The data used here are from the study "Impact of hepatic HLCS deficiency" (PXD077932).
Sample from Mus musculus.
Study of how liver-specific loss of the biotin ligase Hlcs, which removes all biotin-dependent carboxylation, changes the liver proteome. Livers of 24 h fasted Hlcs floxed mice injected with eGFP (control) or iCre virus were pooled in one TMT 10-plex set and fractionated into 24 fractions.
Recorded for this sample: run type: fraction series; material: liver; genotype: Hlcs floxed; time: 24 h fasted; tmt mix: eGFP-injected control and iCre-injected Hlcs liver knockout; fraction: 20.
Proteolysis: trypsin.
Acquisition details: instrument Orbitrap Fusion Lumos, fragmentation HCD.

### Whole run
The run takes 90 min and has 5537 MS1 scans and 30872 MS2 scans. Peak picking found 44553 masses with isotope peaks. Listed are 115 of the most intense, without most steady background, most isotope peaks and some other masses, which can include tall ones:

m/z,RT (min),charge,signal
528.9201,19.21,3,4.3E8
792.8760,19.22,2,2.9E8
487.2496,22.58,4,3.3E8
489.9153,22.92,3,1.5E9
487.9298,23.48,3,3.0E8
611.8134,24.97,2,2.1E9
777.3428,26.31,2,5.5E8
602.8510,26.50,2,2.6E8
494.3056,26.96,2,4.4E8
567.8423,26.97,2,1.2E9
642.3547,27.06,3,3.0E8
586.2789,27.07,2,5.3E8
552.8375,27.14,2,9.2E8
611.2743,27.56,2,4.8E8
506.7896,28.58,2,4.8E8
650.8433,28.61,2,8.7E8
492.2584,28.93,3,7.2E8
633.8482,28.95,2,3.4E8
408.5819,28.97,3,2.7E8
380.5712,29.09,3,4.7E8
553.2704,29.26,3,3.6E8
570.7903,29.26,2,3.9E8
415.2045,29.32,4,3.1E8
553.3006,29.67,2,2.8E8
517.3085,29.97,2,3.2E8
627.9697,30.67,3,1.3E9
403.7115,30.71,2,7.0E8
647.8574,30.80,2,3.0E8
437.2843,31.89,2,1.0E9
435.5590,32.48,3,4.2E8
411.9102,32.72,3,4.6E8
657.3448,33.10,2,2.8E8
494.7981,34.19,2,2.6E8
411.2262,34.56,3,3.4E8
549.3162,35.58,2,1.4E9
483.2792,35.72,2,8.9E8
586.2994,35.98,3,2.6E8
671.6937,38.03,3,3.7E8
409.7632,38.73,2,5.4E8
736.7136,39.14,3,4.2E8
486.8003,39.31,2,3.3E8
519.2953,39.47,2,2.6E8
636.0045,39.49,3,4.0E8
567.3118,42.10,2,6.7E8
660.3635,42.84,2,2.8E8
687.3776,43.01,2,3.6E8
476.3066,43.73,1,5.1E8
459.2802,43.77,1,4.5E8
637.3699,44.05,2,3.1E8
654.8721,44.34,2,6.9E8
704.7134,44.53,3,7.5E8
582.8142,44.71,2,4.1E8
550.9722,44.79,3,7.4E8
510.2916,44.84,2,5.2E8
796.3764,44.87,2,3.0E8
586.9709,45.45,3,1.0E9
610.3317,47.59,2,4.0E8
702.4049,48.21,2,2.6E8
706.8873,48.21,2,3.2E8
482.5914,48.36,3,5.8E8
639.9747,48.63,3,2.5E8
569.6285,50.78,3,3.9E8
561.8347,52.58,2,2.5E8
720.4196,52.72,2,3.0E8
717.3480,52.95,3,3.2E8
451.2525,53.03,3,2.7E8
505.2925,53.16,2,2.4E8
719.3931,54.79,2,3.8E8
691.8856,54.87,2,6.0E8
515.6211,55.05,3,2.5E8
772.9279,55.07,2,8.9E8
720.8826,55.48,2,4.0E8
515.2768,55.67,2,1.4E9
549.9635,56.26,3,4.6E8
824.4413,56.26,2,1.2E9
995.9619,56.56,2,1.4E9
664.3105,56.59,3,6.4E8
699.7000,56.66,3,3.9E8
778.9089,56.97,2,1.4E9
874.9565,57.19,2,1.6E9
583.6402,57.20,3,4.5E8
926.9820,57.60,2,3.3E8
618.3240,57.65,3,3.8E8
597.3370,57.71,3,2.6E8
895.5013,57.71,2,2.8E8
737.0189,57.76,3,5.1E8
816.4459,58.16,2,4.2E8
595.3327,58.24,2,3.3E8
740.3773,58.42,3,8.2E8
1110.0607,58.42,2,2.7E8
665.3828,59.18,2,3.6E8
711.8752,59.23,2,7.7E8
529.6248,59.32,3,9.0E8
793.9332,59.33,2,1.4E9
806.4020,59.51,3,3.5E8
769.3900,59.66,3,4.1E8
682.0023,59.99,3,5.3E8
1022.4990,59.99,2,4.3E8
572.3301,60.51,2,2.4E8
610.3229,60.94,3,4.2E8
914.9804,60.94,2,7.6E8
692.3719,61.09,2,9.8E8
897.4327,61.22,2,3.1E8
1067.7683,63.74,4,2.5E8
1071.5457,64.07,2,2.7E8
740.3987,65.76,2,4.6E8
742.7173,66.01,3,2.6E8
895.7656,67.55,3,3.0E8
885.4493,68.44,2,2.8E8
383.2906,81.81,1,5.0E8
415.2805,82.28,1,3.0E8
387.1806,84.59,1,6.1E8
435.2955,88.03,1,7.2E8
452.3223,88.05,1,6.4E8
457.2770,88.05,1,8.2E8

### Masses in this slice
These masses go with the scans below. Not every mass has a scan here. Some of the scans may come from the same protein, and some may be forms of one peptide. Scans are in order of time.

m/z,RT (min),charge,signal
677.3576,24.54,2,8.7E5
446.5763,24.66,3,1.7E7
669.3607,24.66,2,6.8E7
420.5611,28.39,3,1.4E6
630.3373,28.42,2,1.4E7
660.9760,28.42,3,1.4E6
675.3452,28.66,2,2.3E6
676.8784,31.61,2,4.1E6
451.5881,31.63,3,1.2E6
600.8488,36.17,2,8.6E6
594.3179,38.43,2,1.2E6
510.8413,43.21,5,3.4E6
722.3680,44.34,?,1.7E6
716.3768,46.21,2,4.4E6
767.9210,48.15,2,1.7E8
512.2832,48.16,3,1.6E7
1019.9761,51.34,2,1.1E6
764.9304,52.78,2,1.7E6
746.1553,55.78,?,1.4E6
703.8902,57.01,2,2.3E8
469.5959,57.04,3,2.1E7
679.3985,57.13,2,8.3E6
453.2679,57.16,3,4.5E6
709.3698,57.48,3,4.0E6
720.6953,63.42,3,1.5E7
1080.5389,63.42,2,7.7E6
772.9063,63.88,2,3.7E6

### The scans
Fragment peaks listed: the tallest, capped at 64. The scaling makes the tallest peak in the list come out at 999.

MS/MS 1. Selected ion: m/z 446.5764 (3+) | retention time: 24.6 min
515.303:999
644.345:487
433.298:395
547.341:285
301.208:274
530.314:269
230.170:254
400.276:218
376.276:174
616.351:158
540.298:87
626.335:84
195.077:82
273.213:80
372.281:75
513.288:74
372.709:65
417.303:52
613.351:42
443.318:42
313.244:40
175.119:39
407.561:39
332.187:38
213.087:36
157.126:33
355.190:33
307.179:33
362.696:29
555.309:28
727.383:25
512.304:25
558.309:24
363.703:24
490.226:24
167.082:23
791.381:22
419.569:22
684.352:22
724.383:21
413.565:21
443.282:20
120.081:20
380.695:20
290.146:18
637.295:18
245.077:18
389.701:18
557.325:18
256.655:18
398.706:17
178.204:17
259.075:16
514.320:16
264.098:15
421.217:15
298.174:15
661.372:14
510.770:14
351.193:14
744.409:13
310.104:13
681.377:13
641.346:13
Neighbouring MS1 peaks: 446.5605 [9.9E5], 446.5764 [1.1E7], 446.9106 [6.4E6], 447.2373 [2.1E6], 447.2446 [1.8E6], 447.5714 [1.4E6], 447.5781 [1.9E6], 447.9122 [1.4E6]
Suggested sequence: (tmt)-AVDEM(ox)NGK(tmt)
Assignment confidence: confident
Protein: Polyadenylate-binding protein 1 (Pabpc1, P29341)
Fragment matches: {"230.170": "cleaved tag", "245.077": "internal DE", "273.213": "a1+", "301.208": "b1+", "372.281": "a2+", "376.276": "y1+", "400.276": "b2+", "433.298": "y2+", "515.303": "b3+", "530.314": "y3-NH3+", "547.341": "y3+", "616.351": "a4+", "626.335": "b4-H2O+", "644.345": "b4+", "727.383": "b5-CH4SO+", "791.381": "b5+"}

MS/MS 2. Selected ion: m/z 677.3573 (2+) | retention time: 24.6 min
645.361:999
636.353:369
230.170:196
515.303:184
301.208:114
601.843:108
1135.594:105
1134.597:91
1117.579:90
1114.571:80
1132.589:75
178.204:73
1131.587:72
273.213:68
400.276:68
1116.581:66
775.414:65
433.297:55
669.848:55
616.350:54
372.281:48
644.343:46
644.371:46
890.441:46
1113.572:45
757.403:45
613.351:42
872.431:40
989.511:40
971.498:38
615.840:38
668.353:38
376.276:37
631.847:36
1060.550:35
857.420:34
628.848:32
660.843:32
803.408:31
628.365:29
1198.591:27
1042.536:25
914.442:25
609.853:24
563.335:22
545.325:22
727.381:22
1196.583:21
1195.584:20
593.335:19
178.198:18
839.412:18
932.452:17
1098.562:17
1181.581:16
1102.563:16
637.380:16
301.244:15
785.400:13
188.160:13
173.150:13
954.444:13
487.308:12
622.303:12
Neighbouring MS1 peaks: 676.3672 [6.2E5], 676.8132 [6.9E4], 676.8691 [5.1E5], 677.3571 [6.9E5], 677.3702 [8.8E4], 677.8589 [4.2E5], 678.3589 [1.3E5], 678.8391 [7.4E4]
Relative to scan 1, the neutral mass is about 15.99 Da heavier. The peaks in common include that scan's b1+, b2+, b3+, b4+, y1+ and y2+.
Suggested sequence: (tmt)-AVDEM(diox)NGK(tmt)
Assignment confidence: probable
Protein: Polyadenylate-binding protein 1 (Pabpc1, P29341)
Fragment matches: {"230.170": "cleaved tag", "273.213": "a1+", "301.208": "b1+", "372.281": "a2+", "376.276": "y1+", "400.276": "b2+", "433.297": "y2+", "487.308": "a3+", "515.303": "b3+", "616.350": "a4+", "644.343": "b4+", "668.353": "precursor-H2O++", "839.412": "y5+", "954.444": "y6+"}

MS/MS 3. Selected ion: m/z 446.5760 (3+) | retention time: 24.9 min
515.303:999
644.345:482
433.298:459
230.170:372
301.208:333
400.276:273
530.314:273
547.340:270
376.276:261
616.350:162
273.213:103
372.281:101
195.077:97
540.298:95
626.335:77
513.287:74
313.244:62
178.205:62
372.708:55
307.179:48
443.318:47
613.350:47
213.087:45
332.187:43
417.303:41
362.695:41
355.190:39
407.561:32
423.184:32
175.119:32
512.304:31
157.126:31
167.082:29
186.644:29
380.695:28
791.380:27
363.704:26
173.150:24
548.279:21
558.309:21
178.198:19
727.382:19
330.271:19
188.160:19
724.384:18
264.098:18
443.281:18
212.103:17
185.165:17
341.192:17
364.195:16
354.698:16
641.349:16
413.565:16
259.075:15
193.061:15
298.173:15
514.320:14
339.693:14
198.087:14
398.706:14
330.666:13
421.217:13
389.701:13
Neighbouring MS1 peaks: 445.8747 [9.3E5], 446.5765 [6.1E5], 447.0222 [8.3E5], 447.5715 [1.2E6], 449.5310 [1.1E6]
Same precursor as scan 1 and at about the same time. Recurring here: that scan's b1+, b2+, b3+, b4+, b5+, y1+, y2+ and y3+.
Suggested sequence: (tmt)-AVDEM(ox)NGK(tmt)
Assignment confidence: confident
Protein: Polyadenylate-binding protein 1 (Pabpc1, P29341)
Fragment matches: {"230.170": "cleaved tag", "273.213": "a1+", "301.208": "b1+", "372.281": "a2+", "376.276": "y1+", "400.276": "b2+", "433.298": "y2+", "515.303": "b3+", "530.314": "y3-NH3+", "547.340": "y3+", "616.350": "a4+", "626.335": "b4-H2O+", "644.345": "b4+", "727.382": "b5-CH4SO+", "791.380": "b5+"}

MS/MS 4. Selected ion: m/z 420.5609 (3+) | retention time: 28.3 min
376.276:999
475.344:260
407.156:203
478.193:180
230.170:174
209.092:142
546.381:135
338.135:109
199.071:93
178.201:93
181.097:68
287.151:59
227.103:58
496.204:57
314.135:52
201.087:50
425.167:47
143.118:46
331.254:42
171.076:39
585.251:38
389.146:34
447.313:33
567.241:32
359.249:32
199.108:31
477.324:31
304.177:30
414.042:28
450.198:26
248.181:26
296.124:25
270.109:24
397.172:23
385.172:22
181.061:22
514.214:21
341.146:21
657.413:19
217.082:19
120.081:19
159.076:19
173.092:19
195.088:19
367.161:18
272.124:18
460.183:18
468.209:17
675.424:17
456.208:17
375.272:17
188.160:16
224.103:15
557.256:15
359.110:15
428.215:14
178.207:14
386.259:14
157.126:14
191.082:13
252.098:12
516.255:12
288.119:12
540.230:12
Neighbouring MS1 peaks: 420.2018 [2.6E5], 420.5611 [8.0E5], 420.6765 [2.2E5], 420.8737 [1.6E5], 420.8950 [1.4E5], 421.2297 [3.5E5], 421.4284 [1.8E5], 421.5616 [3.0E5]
Suggested sequence: EPESAAEAVK(tmt)
Assignment confidence: confident
Protein: ATP-dependent clpX-like chaperone, mitochondrial (Clpx, Q9JHS4)
Fragment matches: {"159.076": "internal SA", "173.092": "internal AE-CO", "199.071": "internal ES-H2O", "199.108": "a2+", "201.087": "internal AE", "209.092": "b2-H2O+", "217.082": "internal ES", "227.103": "b2+", "230.170": "cleaved tag", "270.109": "internal ESA-H2O", "272.124": "internal AAE", "288.119": "internal ESA", "296.124": "internal PES-H2O", "314.135": "internal PES", "338.135": "b3-H2O+", "359.249": "y1-NH3+", "376.276": "y1+", "385.172": "internal PESA", "425.167": "b4-H2O+", "456.208": "internal PESAA", "475.344": "y2+", "496.204": "b5-H2O+", "514.214": "b5+", "546.381": "y3+", "557.256": "a6+", "567.241": "b6-H2O+", "585.251": "b6+", "657.413": "y4-H2O+", "675.424": "y4+"}

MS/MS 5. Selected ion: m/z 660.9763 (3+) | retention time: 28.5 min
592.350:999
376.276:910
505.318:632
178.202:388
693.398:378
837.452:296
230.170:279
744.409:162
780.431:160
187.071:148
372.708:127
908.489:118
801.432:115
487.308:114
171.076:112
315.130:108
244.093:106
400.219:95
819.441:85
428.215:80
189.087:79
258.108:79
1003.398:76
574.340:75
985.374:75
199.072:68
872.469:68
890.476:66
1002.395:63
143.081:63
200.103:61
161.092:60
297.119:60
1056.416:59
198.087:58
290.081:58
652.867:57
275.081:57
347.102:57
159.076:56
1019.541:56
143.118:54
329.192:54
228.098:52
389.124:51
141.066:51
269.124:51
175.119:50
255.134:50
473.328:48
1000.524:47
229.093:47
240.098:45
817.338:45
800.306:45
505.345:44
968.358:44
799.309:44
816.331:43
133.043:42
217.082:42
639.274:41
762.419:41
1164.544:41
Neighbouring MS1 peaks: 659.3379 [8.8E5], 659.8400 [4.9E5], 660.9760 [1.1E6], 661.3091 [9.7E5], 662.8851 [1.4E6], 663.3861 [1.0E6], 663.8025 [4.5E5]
Suggested sequence: ADAGLNNC(cam)EGAAGSTSEK(tmt)
Assignment confidence: confident
Protein: AN1-type zinc finger protein 5 (Zfand5, O88878)
Fragment matches: {"133.043": "immonium C(cam)", "143.081": "internal AA", "159.076": "a2+", "161.092": "internal ST-CO", "171.076": "internal ST-H2O", "187.071": "b2+", "189.087": "internal ST", "199.072": "internal SE-H2O", "200.103": "internal GAA", "217.082": "internal SE", "229.093": "internal NN", "230.170": "cleaved tag", "240.098": "b3-H2O+", "244.093": "internal DAG", "258.108": "b3+", "275.081": "internal NC(cam)", "290.081": "internal C(cam)E", "297.119": "b4-H2O+", "315.130": "b4+", "347.102": "internal C(cam)EG", "376.276": "y1+", "389.124": "internal NNC(cam)", "400.219": "a5+", "428.215": "b5+", "487.308": "y2-H2O+", "505.318": "y2+", "574.340": "y3-H2O+", "592.350": "y3+", "639.274": "b7-NH3+", "693.398": "y4+", "762.419": "y5-H2O+", "780.431": "y5+", "799.309": "b8-NH3+", "800.306": "b8-NH3+ 13C", "816.331": "b8+", "817.338": "b8+ 13C", "819.441": "y6-H2O+", "837.452": "y6+", "890.476": "y7-H2O+", "908.489": "y7+", "985.374": "b10-NH3+", "1002.395": "b10+", "1003.398": "b10+ 13C"}

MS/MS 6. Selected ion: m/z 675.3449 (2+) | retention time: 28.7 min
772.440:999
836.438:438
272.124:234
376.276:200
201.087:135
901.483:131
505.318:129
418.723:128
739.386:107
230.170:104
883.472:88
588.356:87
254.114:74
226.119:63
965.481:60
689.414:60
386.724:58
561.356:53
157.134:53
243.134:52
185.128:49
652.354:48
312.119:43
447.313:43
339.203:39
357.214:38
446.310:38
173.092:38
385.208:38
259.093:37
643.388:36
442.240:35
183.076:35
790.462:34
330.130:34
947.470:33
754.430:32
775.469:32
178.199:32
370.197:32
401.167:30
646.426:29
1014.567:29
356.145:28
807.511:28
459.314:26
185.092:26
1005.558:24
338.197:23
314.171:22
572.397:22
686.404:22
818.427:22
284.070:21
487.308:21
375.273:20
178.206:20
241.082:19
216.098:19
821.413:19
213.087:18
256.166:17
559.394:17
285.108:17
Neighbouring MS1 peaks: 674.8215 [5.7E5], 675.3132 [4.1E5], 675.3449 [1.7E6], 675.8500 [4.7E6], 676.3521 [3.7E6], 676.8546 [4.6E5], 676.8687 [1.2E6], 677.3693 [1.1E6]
Suggested sequence: EAALEPSM(ox)EK(tmt)
Assignment confidence: confident
Protein: Growth hormone-inducible transmembrane protein (Ghitm, Q91VC9)
Fragment matches: {"173.092": "a2+", "183.076": "b2-H2O+", "201.087": "b2+", "230.170": "cleaved tag", "254.114": "b3-H2O+", "256.166": "internal AAL", "272.124": "b3+", "314.171": "internal ALE", "357.214": "a4+", "376.276": "y1+", "385.208": "b4+", "386.724": "y5-CH4SO++", "418.723": "y5++", "487.308": "y2-H2O+", "505.318": "y2+", "588.356": "y3-CH4SO+", "652.354": "y3+", "739.386": "y4+", "772.440": "y5-CH4SO+", "818.427": "y5-H2O+", "836.438": "y5+", "901.483": "y6-CH4SO+", "947.470": "y6-H2O+", "965.481": "y6+", "1014.567": "y7-CH4SO+"}

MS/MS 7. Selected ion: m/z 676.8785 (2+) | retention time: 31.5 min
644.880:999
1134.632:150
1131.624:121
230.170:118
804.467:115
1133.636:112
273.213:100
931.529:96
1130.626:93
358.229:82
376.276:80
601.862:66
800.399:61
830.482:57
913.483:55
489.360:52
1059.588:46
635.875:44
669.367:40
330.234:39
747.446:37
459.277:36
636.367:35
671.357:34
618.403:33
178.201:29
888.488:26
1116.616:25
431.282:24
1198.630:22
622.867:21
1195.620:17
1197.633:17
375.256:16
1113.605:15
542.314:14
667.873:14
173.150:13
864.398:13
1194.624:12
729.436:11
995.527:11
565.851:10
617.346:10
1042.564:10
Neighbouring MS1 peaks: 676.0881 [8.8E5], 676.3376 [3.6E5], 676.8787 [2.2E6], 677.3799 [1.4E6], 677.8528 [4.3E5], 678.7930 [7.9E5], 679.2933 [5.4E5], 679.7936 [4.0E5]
Suggested sequence: (tmt)-QTM(ox)EELK(tmt)
Assignment confidence: probable
Protein: Hepatocyte growth factor-regulated tyrosine kinase substrate (Hgs, Q99LI8)
Fragment matches: {"230.170": "cleaved tag", "330.234": "a1+", "358.229": "b1+", "376.276": "y1+", "431.282": "a2+", "459.277": "b2+", "489.360": "y2+", "542.314": "b3-CH4SO+", "618.403": "y3+", "644.880": "precursor-CH4SO++", "667.873": "precursor-H2O++", "671.357": "b4-CH4SO+", "729.436": "y4-H2O+", "747.446": "y4+", "800.399": "b5-CH4SO+", "830.482": "y5-CH4SO+", "864.398": "b5+", "913.483": "b6-CH4SO+", "931.529": "y6-CH4SO+", "995.527": "y6+"}

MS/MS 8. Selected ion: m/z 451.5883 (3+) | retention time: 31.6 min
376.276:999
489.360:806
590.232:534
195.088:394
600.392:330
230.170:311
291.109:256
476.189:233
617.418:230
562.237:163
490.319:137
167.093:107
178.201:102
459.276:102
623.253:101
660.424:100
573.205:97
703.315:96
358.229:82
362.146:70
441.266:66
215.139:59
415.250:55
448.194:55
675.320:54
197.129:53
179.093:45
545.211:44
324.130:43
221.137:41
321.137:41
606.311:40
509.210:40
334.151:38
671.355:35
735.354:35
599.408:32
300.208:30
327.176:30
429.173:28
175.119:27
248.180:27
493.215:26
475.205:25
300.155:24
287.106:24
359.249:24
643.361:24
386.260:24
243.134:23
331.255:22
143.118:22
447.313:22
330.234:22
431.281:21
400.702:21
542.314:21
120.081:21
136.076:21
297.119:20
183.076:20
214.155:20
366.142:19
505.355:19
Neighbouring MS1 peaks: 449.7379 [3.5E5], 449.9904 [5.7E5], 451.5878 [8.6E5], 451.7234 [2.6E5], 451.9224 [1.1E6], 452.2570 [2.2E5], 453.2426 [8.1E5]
Same neutral mass as scan 7, at another charge and at about the same time. Recurring here: scan 7's b1+, b2+, y1+ and y2+.
Suggested sequence: (tmt)-QTM(ox)EELK(tmt)
Assignment confidence: confident
Protein: Hepatocyte growth factor-regulated tyrosine kinase substrate (Hgs, Q99LI8)
Fragment matches: {"230.170": "cleaved tag", "330.234": "a1+", "358.229": "b1+", "359.249": "y1-NH3+", "376.276": "y1+", "431.281": "a2+", "441.266": "b2-H2O+", "459.276": "b2+", "489.360": "y2+", "542.314": "b3-CH4SO+", "600.392": "y3-H2O+", "606.311": "b3+", "671.355": "b4-CH4SO+", "735.354": "b4+"}

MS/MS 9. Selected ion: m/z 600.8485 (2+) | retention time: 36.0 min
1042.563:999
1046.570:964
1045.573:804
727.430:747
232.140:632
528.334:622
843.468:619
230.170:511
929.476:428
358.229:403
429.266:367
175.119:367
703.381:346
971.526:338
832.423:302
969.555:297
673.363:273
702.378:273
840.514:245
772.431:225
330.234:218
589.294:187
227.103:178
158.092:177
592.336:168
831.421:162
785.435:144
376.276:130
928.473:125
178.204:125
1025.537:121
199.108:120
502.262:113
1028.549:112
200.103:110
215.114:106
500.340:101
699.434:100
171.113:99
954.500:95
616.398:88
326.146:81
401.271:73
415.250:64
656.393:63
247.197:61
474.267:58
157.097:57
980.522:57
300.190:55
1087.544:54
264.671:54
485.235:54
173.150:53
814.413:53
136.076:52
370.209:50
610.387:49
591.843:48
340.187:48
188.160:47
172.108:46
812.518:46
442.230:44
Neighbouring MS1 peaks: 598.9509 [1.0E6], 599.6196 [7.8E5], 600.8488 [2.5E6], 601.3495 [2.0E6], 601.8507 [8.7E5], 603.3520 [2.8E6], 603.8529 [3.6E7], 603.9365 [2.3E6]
Suggested sequence: (tmt)-QAVAQLEGR
Assignment confidence: confident
Protein: Selenocysteine lyase (Scly, Q9JLI6)
Fragment matches: {"158.092": "y1-NH3+", "171.113": "internal AV", "172.108": "internal AQ-CO", "175.119": "y1+", "200.103": "internal AQ", "215.114": "y2-NH3+", "230.170": "cleaved tag", "232.140": "y2+", "330.234": "a1+", "358.229": "b1+", "370.209": "internal AVAQ", "401.271": "a2+", "429.266": "b2+", "442.230": "internal AQLE", "474.267": "y4+", "500.340": "a3+", "528.334": "b3+", "591.843": "precursor-H2O++", "592.336": "precursor-NH3++", "673.363": "y6+", "699.434": "a5+", "727.430": "b5+", "772.431": "y7+", "812.518": "a6+", "840.514": "b6+", "843.468": "y8+", "969.555": "b7+"}

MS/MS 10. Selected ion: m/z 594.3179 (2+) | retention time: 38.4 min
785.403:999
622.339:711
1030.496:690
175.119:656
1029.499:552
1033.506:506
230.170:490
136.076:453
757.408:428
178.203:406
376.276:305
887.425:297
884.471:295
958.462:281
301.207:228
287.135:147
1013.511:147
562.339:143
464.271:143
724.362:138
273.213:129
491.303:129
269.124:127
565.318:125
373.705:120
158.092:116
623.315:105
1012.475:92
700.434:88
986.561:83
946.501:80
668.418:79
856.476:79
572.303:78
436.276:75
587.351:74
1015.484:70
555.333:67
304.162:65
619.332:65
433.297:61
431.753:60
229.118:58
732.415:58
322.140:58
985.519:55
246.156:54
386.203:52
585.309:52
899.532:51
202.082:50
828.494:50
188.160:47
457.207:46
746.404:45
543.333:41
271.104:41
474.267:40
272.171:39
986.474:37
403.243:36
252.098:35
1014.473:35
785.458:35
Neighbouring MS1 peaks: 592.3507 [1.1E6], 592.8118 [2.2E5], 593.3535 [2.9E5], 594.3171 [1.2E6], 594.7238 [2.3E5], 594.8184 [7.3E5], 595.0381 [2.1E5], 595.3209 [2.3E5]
Suggested sequence: (tmt)-AYTGYVER
Assignment confidence: confident
Protein: Microsomal triglyceride transfer protein large subunit (Mttp, O08601)
Fragment matches: {"136.076": "immonium Y", "158.092": "y1-NH3+", "175.119": "y1+", "229.118": "internal VE", "230.170": "cleaved tag", "273.213": "a1+", "287.135": "y2-NH3+", "301.207": "b1+", "304.162": "y2+", "322.140": "internal YTG", "386.203": "y3-NH3+", "436.276": "a2+", "464.271": "b2+", "565.318": "b3+", "585.309": "precursor-H2O++", "622.339": "b4+", "623.315": "y5+", "724.362": "y6+", "757.408": "a5+", "785.403": "b5+", "856.476": "a6+", "884.471": "b6+", "887.425": "y7+", "985.519": "a7+", "1013.511": "b7+"}

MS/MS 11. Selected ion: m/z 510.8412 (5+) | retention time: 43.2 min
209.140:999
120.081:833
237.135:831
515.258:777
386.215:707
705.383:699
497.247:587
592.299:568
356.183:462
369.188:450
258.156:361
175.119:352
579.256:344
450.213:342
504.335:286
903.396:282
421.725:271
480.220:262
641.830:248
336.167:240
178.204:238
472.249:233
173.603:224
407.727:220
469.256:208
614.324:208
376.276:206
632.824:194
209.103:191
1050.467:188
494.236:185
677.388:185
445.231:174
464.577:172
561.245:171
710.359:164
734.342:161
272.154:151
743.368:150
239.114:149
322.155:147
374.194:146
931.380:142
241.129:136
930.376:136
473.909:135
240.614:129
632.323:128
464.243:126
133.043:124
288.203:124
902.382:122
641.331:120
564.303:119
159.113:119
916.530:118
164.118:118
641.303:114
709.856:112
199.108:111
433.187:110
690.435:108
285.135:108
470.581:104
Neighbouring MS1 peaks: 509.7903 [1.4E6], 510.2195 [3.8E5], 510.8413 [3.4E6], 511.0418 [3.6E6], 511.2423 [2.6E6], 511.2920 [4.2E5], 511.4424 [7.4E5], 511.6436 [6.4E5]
Suggested sequence: HVHAFIHTPTGTHFC(cam)EVEQM(ox)R
Assignment confidence: confident
Protein: Uricase (Uox, P25688)
Fragment matches: {"120.081": "immonium F", "133.043": "immonium C(cam)", "175.119": "y1+", "199.108": "internal TP", "209.103": "internal HA", "209.140": "a2+", "237.135": "b2+", "239.114": "internal HT", "258.156": "y2-CH4SO+", "285.135": "internal HF", "322.155": "y2+", "336.167": "internal HTP", "356.183": "b3-H2O+", "374.194": "b3+", "386.215": "y3-CH4SO+", "421.725": "b7++", "433.187": "y3-NH3+", "445.231": "b4+", "450.213": "y3+", "469.256": "internal HAFI", "472.249": "b8++", "494.236": "internal PTGTH", "515.258": "y4-CH4SO+", "561.245": "y4-H2O+", "564.303": "a5+", "579.256": "y4+", "592.299": "b5+", "614.324": "y5-CH4SO+", "641.303": "internal PTGTHF", "641.331": "b12-H2O++", "677.388": "a6+", "705.383": "b6+", "709.856": "b13-H2O++", "710.359": "b13-H2O++ 13C", "743.368": "y6-CH4SO+", "903.396": "y7-CH4SO+", "1050.467": "y8-CH4SO+"}

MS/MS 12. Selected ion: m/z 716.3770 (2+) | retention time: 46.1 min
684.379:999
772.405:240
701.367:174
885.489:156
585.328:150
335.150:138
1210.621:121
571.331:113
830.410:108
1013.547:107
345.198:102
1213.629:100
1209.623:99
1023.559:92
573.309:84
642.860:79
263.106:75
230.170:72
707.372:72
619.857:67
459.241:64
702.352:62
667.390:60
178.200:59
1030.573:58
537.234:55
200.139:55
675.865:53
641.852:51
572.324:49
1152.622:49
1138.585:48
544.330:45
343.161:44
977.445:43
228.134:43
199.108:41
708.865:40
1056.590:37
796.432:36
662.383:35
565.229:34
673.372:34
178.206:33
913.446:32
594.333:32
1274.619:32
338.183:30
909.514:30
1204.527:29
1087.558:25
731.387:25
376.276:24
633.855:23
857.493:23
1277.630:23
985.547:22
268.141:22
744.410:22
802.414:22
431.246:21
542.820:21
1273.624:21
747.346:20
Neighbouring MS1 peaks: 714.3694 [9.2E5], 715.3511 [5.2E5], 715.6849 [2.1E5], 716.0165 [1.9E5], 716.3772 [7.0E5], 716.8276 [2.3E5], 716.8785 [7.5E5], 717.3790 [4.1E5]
Suggested sequence: (tmt)-DNLEALQRP(ox)M
Assignment confidence: likely
Alternatives: (tmt)-DNLEALQRPM(ox) - unlikely
Protein: Microsomal triglyceride transfer protein large subunit (Mttp, O08601)
Fragment matches for the first candidate: {"230.170": "cleaved tag", "263.106": "y2+", "345.198": "b1+", "431.246": "a2+", "459.241": "b2+", "544.330": "a3+", "572.324": "b3+", "585.328": "b8++", "641.852": "b9++", "673.372": "a4+", "701.367": "b4+", "707.372": "precursor-H2O++", "731.387": "y6+", "744.410": "a5+", "772.405": "b5+", "857.493": "a6+", "885.489": "b6+", "985.547": "a7+", "1013.547": "b7+", "1087.558": "y9+", "1152.622": "b8-NH3+"}

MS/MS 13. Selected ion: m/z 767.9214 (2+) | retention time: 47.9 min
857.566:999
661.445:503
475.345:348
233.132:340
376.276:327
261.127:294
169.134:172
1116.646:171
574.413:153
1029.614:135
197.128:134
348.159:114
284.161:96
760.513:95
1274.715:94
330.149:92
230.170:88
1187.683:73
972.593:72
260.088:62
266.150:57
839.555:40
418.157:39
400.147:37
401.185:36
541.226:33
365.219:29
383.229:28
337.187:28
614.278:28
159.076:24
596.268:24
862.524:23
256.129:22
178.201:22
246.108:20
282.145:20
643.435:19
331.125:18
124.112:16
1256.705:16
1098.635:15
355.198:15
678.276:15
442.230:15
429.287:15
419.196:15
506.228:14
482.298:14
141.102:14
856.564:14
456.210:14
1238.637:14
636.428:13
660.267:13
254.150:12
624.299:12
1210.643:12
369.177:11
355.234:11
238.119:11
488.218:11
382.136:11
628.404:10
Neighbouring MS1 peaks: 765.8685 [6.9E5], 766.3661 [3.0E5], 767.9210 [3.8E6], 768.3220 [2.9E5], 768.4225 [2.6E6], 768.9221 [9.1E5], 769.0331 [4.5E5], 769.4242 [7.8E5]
Suggested sequence: M(ox)LSASGDPVSVVK(tmt)
Assignment confidence: confident
Protein: Microsomal triglyceride transfer protein large subunit (Mttp, O08601)
Fragment matches: {"159.076": "internal SA", "197.128": "b2-CH4SO+", "230.170": "cleaved tag", "233.132": "a2+", "246.108": "internal SAS", "260.088": "internal SGD", "261.127": "b2+", "284.161": "b3-CH4SO+", "330.149": "b3-H2O+", "331.125": "internal ASGD", "348.159": "b3+", "355.198": "b4-CH4SO+", "369.177": "internal GDPV", "376.276": "y1+", "383.229": "internal PVSV", "401.185": "b4-H2O+", "419.196": "b4+", "429.287": "y6++", "442.230": "b5-CH4SO+", "475.345": "y2+", "482.298": "internal PVSVV", "488.218": "b5-H2O+", "506.228": "b5+", "574.413": "y3+", "614.278": "b7-CH4SO+", "643.435": "y4-H2O+", "660.267": "b7-H2O+", "661.445": "y4+", "678.276": "b7+", "760.513": "y5+", "839.555": "y6-H2O+", "857.566": "y6+", "972.593": "y7+", "1029.614": "y8+", "1098.635": "y9-H2O+", "1116.646": "y9+", "1187.683": "y10+", "1256.705": "y11-H2O+", "1274.715": "y11+"}

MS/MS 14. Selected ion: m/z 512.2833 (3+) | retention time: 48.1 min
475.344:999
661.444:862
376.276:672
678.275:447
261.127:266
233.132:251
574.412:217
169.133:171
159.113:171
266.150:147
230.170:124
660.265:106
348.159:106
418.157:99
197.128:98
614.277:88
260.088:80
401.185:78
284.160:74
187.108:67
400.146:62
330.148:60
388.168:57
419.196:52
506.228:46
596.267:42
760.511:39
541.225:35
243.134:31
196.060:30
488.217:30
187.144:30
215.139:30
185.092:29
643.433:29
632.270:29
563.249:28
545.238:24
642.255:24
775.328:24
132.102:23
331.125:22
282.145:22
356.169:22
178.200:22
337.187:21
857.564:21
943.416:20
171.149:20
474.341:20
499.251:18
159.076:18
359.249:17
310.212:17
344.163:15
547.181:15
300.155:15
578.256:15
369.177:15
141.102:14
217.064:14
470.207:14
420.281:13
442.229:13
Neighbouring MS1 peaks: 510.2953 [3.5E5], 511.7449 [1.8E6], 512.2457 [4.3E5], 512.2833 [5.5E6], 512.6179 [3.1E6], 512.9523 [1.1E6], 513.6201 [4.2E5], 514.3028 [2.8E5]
The same neutral mass as scan 13, at another charge and at about the same time. Recurring here: scan 13's b5+, b7+, y1+, y2+, y3+, y4+, y5+ and y6+.
Suggested sequence: M(ox)LSASGDPVSVVK(tmt)
Assignment confidence: confident
Protein: Microsomal triglyceride transfer protein large subunit (Mttp, O08601)
Fragment matches: {"159.076": "internal SA", "159.113": "internal VS-CO", "187.108": "internal VS", "197.128": "b2-CH4SO+", "230.170": "cleaved tag", "233.132": "a2+", "260.088": "internal SGD", "261.127": "b2+", "284.160": "b3-CH4SO+", "330.148": "b3-H2O+", "331.125": "internal ASGD", "348.159": "b3+", "359.249": "y1-NH3+", "369.177": "internal GDPV", "376.276": "y1+", "401.185": "b4-H2O+", "419.196": "b4+", "420.281": "y6-H2O++", "442.229": "b5-CH4SO+", "475.344": "y2+", "488.217": "b5-H2O+", "499.251": "b6-CH4SO+", "506.228": "b5+", "545.238": "b6-H2O+", "563.249": "b6+", "574.412": "y3+", "614.277": "b7-CH4SO+", "643.433": "y4-H2O+", "660.265": "b7-H2O+", "661.444": "y4+", "678.275": "b7+", "760.511": "y5+", "775.328": "b8+", "857.564": "y6+", "943.416": "b10-H2O+"}

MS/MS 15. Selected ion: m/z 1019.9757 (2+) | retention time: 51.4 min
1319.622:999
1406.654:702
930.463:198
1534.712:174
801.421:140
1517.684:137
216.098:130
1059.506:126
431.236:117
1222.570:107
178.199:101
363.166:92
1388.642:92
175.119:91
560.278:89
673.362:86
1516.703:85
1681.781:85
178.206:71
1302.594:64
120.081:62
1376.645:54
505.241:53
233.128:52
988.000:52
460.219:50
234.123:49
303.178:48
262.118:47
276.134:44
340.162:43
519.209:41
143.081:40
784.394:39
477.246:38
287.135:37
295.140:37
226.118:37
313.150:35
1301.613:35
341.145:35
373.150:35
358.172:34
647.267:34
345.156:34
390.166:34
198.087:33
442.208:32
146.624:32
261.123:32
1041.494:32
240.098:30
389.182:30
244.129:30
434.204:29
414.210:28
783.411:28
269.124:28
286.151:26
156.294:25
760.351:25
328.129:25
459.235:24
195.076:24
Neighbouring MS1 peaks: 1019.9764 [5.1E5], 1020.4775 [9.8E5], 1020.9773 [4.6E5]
Suggested sequence: AATNFQSPYEEQLEQQR
Assignment confidence: confident
Protein: Golgi integral membrane protein 4 (Golim4, Q8BXA1)
Fragment matches: {"120.081": "immonium F", "143.081": "b2+", "175.119": "y1+", "198.087": "internal TN-H2O", "216.098": "internal TN", "226.118": "b3-H2O+", "233.128": "internal PY-CO", "234.123": "internal NF-CO", "244.129": "b3+", "261.123": "internal PY", "262.118": "internal NF", "269.124": "internal ATN-H2O", "276.134": "internal FQ", "286.151": "y2-NH3+", "287.135": "internal ATN", "295.140": "internal QSP-H2O", "303.178": "y2+", "313.150": "internal QSP", "340.162": "b4-H2O+", "341.145": "b4-NH3+", "345.156": "internal TNF-H2O", "358.172": "b4+", "363.166": "internal TNF", "390.166": "internal PYE", "414.210": "y3-NH3+", "431.236": "y3+", "434.204": "internal ATNF", "460.219": "internal FQSP", "477.246": "a5+", "505.241": "b5+", "519.209": "internal PYEE", "560.278": "y4+", "647.267": "internal PYEEQ", "673.362": "y5+", "760.351": "internal PYEEQL", "783.411": "y6-H2O+", "784.394": "y6-NH3+", "801.421": "y6+", "930.463": "y7+", "1041.494": "y8-H2O+", "1059.506": "y8+", "1222.570": "y9+", "1301.613": "y10-H2O+", "1302.594": "y10-NH3+", "1319.622": "y10+", "1388.642": "y11-H2O+", "1406.654": "y11+", "1516.703": "y12-H2O+", "1517.684": "y12-NH3+", "1534.712": "y12+", "1681.781": "y13+"}

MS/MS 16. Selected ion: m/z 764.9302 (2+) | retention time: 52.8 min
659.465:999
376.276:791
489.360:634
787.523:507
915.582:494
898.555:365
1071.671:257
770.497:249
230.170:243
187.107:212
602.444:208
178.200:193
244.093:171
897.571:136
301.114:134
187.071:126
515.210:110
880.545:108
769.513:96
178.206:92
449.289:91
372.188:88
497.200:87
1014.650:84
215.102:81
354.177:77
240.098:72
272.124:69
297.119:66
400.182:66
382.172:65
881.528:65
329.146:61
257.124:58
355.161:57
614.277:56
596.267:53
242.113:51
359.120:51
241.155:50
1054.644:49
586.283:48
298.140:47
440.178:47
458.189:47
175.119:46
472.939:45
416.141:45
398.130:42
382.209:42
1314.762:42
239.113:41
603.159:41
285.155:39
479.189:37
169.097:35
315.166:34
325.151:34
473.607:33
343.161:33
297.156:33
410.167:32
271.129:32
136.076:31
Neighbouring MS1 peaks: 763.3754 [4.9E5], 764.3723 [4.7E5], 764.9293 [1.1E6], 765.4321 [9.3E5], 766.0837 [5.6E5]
Suggested sequence: DVGGEGVQQGLLK(tmt)
Assignment confidence: confident
Protein: ATP-dependent clpX-like chaperone, mitochondrial (Clpx, Q9JHS4)
Fragment matches: {"187.071": "internal GE", "187.107": "a2+", "215.102": "b2+", "230.170": "cleaved tag", "244.093": "internal GGE", "257.124": "internal QQ", "272.124": "b3+", "285.155": "internal GVQ", "301.114": "internal GGEG", "329.146": "b4+", "343.161": "internal VGGE", "376.276": "y1+", "440.178": "b5-H2O+", "458.189": "b5+", "489.360": "y2+", "497.200": "b6-H2O+", "515.210": "b6+", "586.283": "a7+", "596.267": "b7-H2O+", "602.444": "y3+", "614.277": "b7+", "659.465": "y4+", "770.497": "y5-NH3+", "787.523": "y5+", "898.555": "y6-NH3+", "915.582": "y6+", "1014.650": "y7+", "1054.644": "y8-NH3+", "1071.671": "y8+", "1314.762": "y11+"}

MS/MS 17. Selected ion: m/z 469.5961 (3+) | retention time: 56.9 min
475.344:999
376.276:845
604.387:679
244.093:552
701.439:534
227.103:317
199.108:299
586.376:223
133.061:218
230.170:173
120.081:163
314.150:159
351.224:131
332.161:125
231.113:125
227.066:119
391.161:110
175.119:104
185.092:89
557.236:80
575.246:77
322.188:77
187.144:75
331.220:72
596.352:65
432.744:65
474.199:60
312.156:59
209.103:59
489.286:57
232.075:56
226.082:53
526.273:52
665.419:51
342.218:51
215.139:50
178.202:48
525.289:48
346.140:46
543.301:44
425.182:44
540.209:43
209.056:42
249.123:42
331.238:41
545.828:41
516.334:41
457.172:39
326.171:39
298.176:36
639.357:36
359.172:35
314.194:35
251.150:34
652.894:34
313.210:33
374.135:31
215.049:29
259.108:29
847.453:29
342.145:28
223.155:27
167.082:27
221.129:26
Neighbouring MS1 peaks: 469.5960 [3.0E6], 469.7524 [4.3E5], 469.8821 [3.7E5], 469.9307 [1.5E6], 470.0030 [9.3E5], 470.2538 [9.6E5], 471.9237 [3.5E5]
Suggested sequence: DQFTTLPEVK(tmt)
Assignment confidence: confident
Protein: Uricase (Uox, P25688)
Fragment matches: {"120.081": "immonium F", "187.144": "internal TL-CO", "199.108": "internal PE-CO", "215.139": "internal TL", "221.129": "internal FT-CO", "226.082": "b2-H2O+", "227.066": "b2-NH3+", "227.103": "internal PE", "230.170": "cleaved tag", "231.113": "internal FT-H2O", "244.093": "b2+", "249.123": "internal FT", "326.171": "internal PEV", "342.218": "y4-H2O++", "351.224": "y4++", "374.135": "b3-NH3+", "376.276": "y1+", "391.161": "b3+", "474.199": "b4-H2O+", "475.344": "y2+", "575.246": "b5-H2O+", "586.376": "y3-H2O+", "604.387": "y3+", "701.439": "y4+"}

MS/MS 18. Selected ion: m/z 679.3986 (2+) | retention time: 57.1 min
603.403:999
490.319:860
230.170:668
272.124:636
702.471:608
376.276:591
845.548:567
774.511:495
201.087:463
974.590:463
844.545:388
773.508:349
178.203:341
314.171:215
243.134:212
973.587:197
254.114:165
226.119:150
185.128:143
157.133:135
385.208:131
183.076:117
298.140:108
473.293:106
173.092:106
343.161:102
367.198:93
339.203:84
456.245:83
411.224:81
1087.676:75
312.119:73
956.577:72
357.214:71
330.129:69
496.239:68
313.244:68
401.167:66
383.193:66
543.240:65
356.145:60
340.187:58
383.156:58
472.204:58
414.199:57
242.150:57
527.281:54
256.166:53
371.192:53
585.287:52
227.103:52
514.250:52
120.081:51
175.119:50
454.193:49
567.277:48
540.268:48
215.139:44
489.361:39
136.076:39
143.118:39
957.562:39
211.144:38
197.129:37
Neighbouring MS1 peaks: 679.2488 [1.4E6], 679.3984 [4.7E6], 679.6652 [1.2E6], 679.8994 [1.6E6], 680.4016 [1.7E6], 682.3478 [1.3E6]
Suggested sequence: EAALEAAVLNK(tmt)
Assignment confidence: confident
Protein: Constitutive coactivator of PPAR-gamma-like protein 1 (FAM120A, Q6A0A9)
Fragment matches: {"157.133": "internal AL-CO", "173.092": "a2+", "183.076": "b2-H2O+", "185.128": "internal AL", "201.087": "b2+", "215.139": "internal LE-CO", "230.170": "cleaved tag", "242.150": "internal AAV", "243.134": "internal LE", "254.114": "b3-H2O+", "256.166": "internal AAL", "272.124": "b3+", "314.171": "internal ALE", "357.214": "a4+", "367.198": "b4-H2O+", "371.192": "internal EAAV", "376.276": "y1+", "385.208": "b4+", "473.293": "y2-NH3+", "490.319": "y2+", "496.239": "b5-H2O+", "514.250": "b5+", "567.277": "b6-H2O+", "585.287": "b6+", "603.403": "y3+", "702.471": "y4+", "773.508": "y5+", "844.545": "y6+", "973.587": "y7+"}

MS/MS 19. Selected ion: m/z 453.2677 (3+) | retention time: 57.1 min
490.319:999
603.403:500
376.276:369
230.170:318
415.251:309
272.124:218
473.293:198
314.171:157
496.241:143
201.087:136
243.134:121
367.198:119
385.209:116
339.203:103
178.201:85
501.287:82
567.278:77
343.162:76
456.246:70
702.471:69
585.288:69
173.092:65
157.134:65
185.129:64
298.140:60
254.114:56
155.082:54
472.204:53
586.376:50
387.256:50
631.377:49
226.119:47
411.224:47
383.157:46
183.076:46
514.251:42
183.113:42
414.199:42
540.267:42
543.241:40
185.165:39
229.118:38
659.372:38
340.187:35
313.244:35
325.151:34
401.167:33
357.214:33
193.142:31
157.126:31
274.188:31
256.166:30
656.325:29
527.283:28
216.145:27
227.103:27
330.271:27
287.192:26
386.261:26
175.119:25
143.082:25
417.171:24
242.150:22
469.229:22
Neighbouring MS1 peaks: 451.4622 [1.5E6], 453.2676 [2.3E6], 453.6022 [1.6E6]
The same neutral mass as scan 18, in a different charge state and at about the same time. The peaks in common include scan 18's b3+, b4+, b5+, b6+, y1+, y2+, y3+ and y4+.
Suggested sequence: EAALEAAVLNK(tmt)
Assignment confidence: confident
Protein: Constitutive coactivator of PPAR-gamma-like protein 1 (FAM120A, Q6A0A9)
Fragment matches: {"143.082": "internal AA", "157.134": "internal AL-CO", "173.092": "a2+", "183.076": "b2-H2O+", "185.129": "internal AL", "201.087": "b2+", "230.170": "cleaved tag", "242.150": "internal AAV", "243.134": "internal LE", "254.114": "b3-H2O+", "256.166": "internal AAL", "272.124": "b3+", "314.171": "internal ALE", "357.214": "a4+", "367.198": "b4-H2O+", "376.276": "y1+", "385.209": "b4+", "387.256": "y5++", "473.293": "y2-NH3+", "490.319": "y2+", "496.241": "b5-H2O+", "514.251": "b5+", "567.278": "b6-H2O+", "585.288": "b6+", "586.376": "y3-NH3+", "603.403": "y3+", "656.325": "b7+", "702.471": "y4+"}

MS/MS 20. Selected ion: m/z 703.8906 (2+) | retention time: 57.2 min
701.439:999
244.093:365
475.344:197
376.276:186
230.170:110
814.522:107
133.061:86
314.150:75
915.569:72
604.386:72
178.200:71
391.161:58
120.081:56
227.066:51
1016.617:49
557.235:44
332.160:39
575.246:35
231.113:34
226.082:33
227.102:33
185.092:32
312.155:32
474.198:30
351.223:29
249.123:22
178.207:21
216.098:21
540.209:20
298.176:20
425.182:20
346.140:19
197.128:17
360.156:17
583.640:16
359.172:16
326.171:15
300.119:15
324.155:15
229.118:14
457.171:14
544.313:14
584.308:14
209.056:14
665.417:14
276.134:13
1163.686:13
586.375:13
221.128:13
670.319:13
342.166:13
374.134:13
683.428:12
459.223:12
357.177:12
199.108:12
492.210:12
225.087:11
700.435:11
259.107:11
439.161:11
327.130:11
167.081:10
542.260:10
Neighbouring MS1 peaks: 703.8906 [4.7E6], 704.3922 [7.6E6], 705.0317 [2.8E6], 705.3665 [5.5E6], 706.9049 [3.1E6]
Same neutral mass as scan 17, in a different charge state and at about the same time. The peaks in common include scan 17's b2+, b3+, y1+, y2+, y3+ and y4+.
Suggested sequence: DQFTTLPEVK(tmt)
Assignment confidence: confident
Protein: Uricase (Uox, P25688)
Fragment matches: {"120.081": "immonium F", "199.108": "internal PE-CO", "216.098": "a2+", "221.128": "internal FT-CO", "226.082": "b2-H2O+", "227.066": "b2-NH3+", "227.102": "internal PE", "229.118": "internal EV", "230.170": "cleaved tag", "231.113": "internal FT-H2O", "244.093": "b2+", "249.123": "internal FT", "276.134": "internal QF", "326.171": "internal PEV", "374.134": "b3-NH3+", "376.276": "y1+", "391.161": "b3+", "474.198": "b4-H2O+", "475.344": "y2+", "492.210": "b4+", "575.246": "b5-H2O+", "586.375": "y3-H2O+", "604.386": "y3+", "683.428": "y4-H2O+", "701.439": "y4+", "814.522": "y5+", "915.569": "y6+", "1016.617": "y7+", "1163.686": "y8+"}

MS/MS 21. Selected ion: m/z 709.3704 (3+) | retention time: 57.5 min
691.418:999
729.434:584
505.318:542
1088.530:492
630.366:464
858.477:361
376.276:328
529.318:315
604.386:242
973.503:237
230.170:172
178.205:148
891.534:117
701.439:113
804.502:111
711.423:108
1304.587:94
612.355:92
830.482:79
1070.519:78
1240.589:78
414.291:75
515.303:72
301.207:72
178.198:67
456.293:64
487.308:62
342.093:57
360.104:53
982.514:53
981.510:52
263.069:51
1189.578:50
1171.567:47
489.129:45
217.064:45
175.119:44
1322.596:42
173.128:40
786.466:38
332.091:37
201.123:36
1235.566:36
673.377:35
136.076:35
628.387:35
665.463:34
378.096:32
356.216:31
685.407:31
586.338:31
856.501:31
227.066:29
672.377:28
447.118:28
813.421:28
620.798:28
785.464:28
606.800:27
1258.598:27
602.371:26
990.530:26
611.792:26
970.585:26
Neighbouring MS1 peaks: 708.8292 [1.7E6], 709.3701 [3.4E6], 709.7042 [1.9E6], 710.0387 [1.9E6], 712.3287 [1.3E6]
Suggested sequence: (tmt)-ALDTVEDDM(ox)SISVEK(tmt)
Assignment confidence: confident
Protein: Squalene synthase (Fdft1, P53798)
Fragment matches: {"173.128": "internal TV-CO", "201.123": "internal TV", "230.170": "cleaved tag", "263.069": "internal DM(ox)", "301.207": "b1+", "342.093": "internal EDD-H2O", "360.104": "internal EDD", "376.276": "y1+", "378.096": "internal DDM(ox)", "414.291": "b2+", "487.308": "y2-H2O+", "505.318": "y2+", "529.318": "b3+", "602.371": "a4+", "604.386": "y3+", "612.355": "b4-H2O+", "630.366": "b4+", "691.418": "y4+", "701.439": "a5+", "711.423": "b5-H2O+", "729.434": "b5+", "804.502": "y5+", "830.482": "a6+", "858.477": "b6+", "891.534": "y6+", "973.503": "b7+", "1070.519": "b8-H2O+", "1088.530": "b8+", "1171.567": "b9-CH4SO+", "1235.566": "b9+", "1258.598": "b10-CH4SO+", "1304.587": "b10-H2O+", "1322.596": "b10+"}

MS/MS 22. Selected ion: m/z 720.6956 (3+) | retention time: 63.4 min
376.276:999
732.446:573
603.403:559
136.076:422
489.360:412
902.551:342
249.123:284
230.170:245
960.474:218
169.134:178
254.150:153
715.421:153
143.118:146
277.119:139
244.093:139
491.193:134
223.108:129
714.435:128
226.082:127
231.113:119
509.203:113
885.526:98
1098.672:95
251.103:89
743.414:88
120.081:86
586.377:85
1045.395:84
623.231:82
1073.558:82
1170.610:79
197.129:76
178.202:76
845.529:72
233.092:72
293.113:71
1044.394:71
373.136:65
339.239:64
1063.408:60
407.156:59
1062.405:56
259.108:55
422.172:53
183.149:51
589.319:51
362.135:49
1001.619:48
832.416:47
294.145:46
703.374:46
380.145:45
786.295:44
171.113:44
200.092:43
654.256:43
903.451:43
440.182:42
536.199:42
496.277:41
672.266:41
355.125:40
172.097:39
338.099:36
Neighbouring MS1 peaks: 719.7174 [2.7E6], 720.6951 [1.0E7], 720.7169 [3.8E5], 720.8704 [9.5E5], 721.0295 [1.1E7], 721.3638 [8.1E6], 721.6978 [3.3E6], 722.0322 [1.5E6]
Suggested sequence: EFYSYENEPVGIENLK(tmt)
Assignment confidence: confident
Protein: Microsomal triglyceride transfer protein large subunit (Mttp, O08601)
Fragment matches: {"120.081": "immonium F", "136.076": "immonium Y", "143.118": "internal GI-CO", "169.134": "internal PV-CO", "171.113": "internal GI", "197.129": "internal PV", "223.108": "internal YS-CO", "226.082": "internal EN-H2O", "230.170": "cleaved tag", "233.092": "internal YS-H2O", "244.093": "internal EN", "249.123": "a2+", "251.103": "internal YS", "254.150": "internal PVG", "259.108": "b2-H2O+", "277.119": "b2+", "293.113": "internal YE", "355.125": "internal ENE-H2O", "362.135": "internal SYE-H2O", "373.136": "internal ENE", "376.276": "y1+", "380.145": "internal SYE", "407.156": "internal YEN", "422.172": "b3-H2O+", "440.182": "b3+", "489.360": "y2+", "496.277": "internal PVGIE", "509.203": "b4-H2O+", "536.199": "internal YENE", "586.377": "y3-NH3+", "603.403": "y3+", "672.266": "b5-H2O+", "714.435": "y4-H2O+", "715.421": "y4-NH3+", "732.446": "y4+", "845.529": "y5+", "885.526": "y6-NH3+", "902.551": "y6+", "1001.619": "y7+", "1044.394": "b8-H2O+", "1045.395": "b8-H2O+ 13C", "1062.405": "b8+", "1063.408": "b8+ 13C", "1098.672": "y8+"}

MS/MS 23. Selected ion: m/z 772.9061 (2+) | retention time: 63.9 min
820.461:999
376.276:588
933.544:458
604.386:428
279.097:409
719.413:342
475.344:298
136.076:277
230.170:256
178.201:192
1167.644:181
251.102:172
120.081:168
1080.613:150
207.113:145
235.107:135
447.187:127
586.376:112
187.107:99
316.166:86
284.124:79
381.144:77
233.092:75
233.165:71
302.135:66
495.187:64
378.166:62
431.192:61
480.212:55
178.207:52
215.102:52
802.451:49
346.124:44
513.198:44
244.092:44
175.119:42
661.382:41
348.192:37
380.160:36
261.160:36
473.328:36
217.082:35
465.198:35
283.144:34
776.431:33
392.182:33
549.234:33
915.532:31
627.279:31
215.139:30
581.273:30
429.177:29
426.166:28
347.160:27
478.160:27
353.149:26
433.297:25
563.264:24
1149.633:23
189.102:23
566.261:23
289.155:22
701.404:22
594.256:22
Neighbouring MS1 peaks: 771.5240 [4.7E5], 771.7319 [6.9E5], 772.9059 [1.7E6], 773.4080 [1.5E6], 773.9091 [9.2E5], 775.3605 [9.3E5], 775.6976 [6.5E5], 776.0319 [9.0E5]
Suggested sequence: YDVSFITDEVK(tmt)
Assignment confidence: confident
Protein: Microsomal triglyceride transfer protein large subunit (Mttp, O08601)
Fragment matches: {"120.081": "immonium F", "136.076": "immonium Y", "187.107": "internal VS", "207.113": "internal SF-CO", "215.102": "internal DV", "215.139": "internal IT", "217.082": "internal TD", "230.170": "cleaved tag", "233.165": "internal FI-CO", "235.107": "internal SF", "251.102": "a2+", "261.160": "internal FI", "279.097": "b2+", "284.124": "internal DVS-H2O", "302.135": "internal DVS", "346.124": "internal TDE", "348.192": "internal SFI", "376.276": "y1+", "378.166": "b3+", "447.187": "b4-H2O+", "465.198": "b4+", "475.344": "y2+", "586.376": "y3-H2O+", "594.256": "b5-H2O+", "604.386": "y3+", "701.404": "y4-H2O+", "719.413": "y4+", "802.451": "y5-H2O+", "820.461": "y5+", "915.532": "y6-H2O+", "933.544": "y6+", "1080.613": "y7+", "1149.633": "y8-H2O+", "1167.644": "y8+"}

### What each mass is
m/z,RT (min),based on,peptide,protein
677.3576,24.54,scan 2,(tmt)-AVDEM(diox)NGK(tmt),Pabpc1
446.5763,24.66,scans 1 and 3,(tmt)-AVDEM(ox)NGK(tmt),Pabpc1
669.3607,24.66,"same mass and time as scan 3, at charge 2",(tmt)-AVDEM(ox)NGK(tmt),Pabpc1
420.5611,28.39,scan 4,EPESAAEAVK(tmt),Clpx
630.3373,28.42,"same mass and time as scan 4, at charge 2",EPESAAEAVK(tmt),Clpx
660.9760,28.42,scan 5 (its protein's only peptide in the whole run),ADAGLNNC(cam)EGAAGSTSEK(tmt),Zfand5 (rests on one peptide)
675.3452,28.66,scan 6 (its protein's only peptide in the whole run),EAALEPSM(ox)EK(tmt),Ghitm (rests on one peptide)
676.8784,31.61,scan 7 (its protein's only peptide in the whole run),(tmt)-QTM(ox)EELK(tmt),Hgs (rests on one peptide)
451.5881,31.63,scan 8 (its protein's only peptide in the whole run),(tmt)-QTM(ox)EELK(tmt),Hgs (rests on one peptide)
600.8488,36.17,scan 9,(tmt)-QAVAQLEGR,Scly
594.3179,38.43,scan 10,(tmt)-AYTGYVER,Mttp
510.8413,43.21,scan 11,HVHAFIHTPTGTHFC(cam)EVEQM(ox)R,Uox
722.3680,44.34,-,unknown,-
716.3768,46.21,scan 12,(tmt)-DNLEALQRP(ox)M (site uncertain),Mttp
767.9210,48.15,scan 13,M(ox)LSASGDPVSVVK(tmt),Mttp
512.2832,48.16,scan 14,M(ox)LSASGDPVSVVK(tmt),Mttp
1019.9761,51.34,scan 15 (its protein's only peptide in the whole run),AATNFQSPYEEQLEQQR,Golim4 (rests on one peptide)
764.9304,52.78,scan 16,DVGGEGVQQGLLK(tmt),Clpx
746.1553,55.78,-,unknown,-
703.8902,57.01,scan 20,DQFTTLPEVK(tmt),Uox
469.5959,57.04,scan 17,DQFTTLPEVK(tmt),Uox
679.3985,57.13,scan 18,EAALEAAVLNK(tmt),FAM120A
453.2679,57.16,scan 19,EAALEAAVLNK(tmt),FAM120A
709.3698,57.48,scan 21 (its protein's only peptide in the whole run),(tmt)-ALDTVEDDM(ox)SISVEK(tmt),Fdft1 (rests on one peptide)
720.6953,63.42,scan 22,EFYSYENEPVGIENLK(tmt),Mttp
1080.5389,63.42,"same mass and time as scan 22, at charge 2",EFYSYENEPVGIENLK(tmt),Mttp
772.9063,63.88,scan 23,YDVSFITDEVK(tmt),Mttp

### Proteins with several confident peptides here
- Scans 4 and 16: 2 peptides of ATP-dependent clpX-like chaperone, mitochondrial (Clpx, Q9JHS4). These scans cover residues 150-159 and 375-387 of its 634 residues.
- Scans 10, 12, 13, 14, 22 and 23: 5 peptides of Microsomal triglyceride transfer protein large subunit (Mttp, O08601). These scans cover residues 114-123, 134-149, 511-521, 615-622 and 716-728 of its 894 residues.
- Scans 11, 17 and 20: 2 peptides of Uricase (Uox, P25688). These scans cover residues 127-147 and 176-185 of its 303 residues.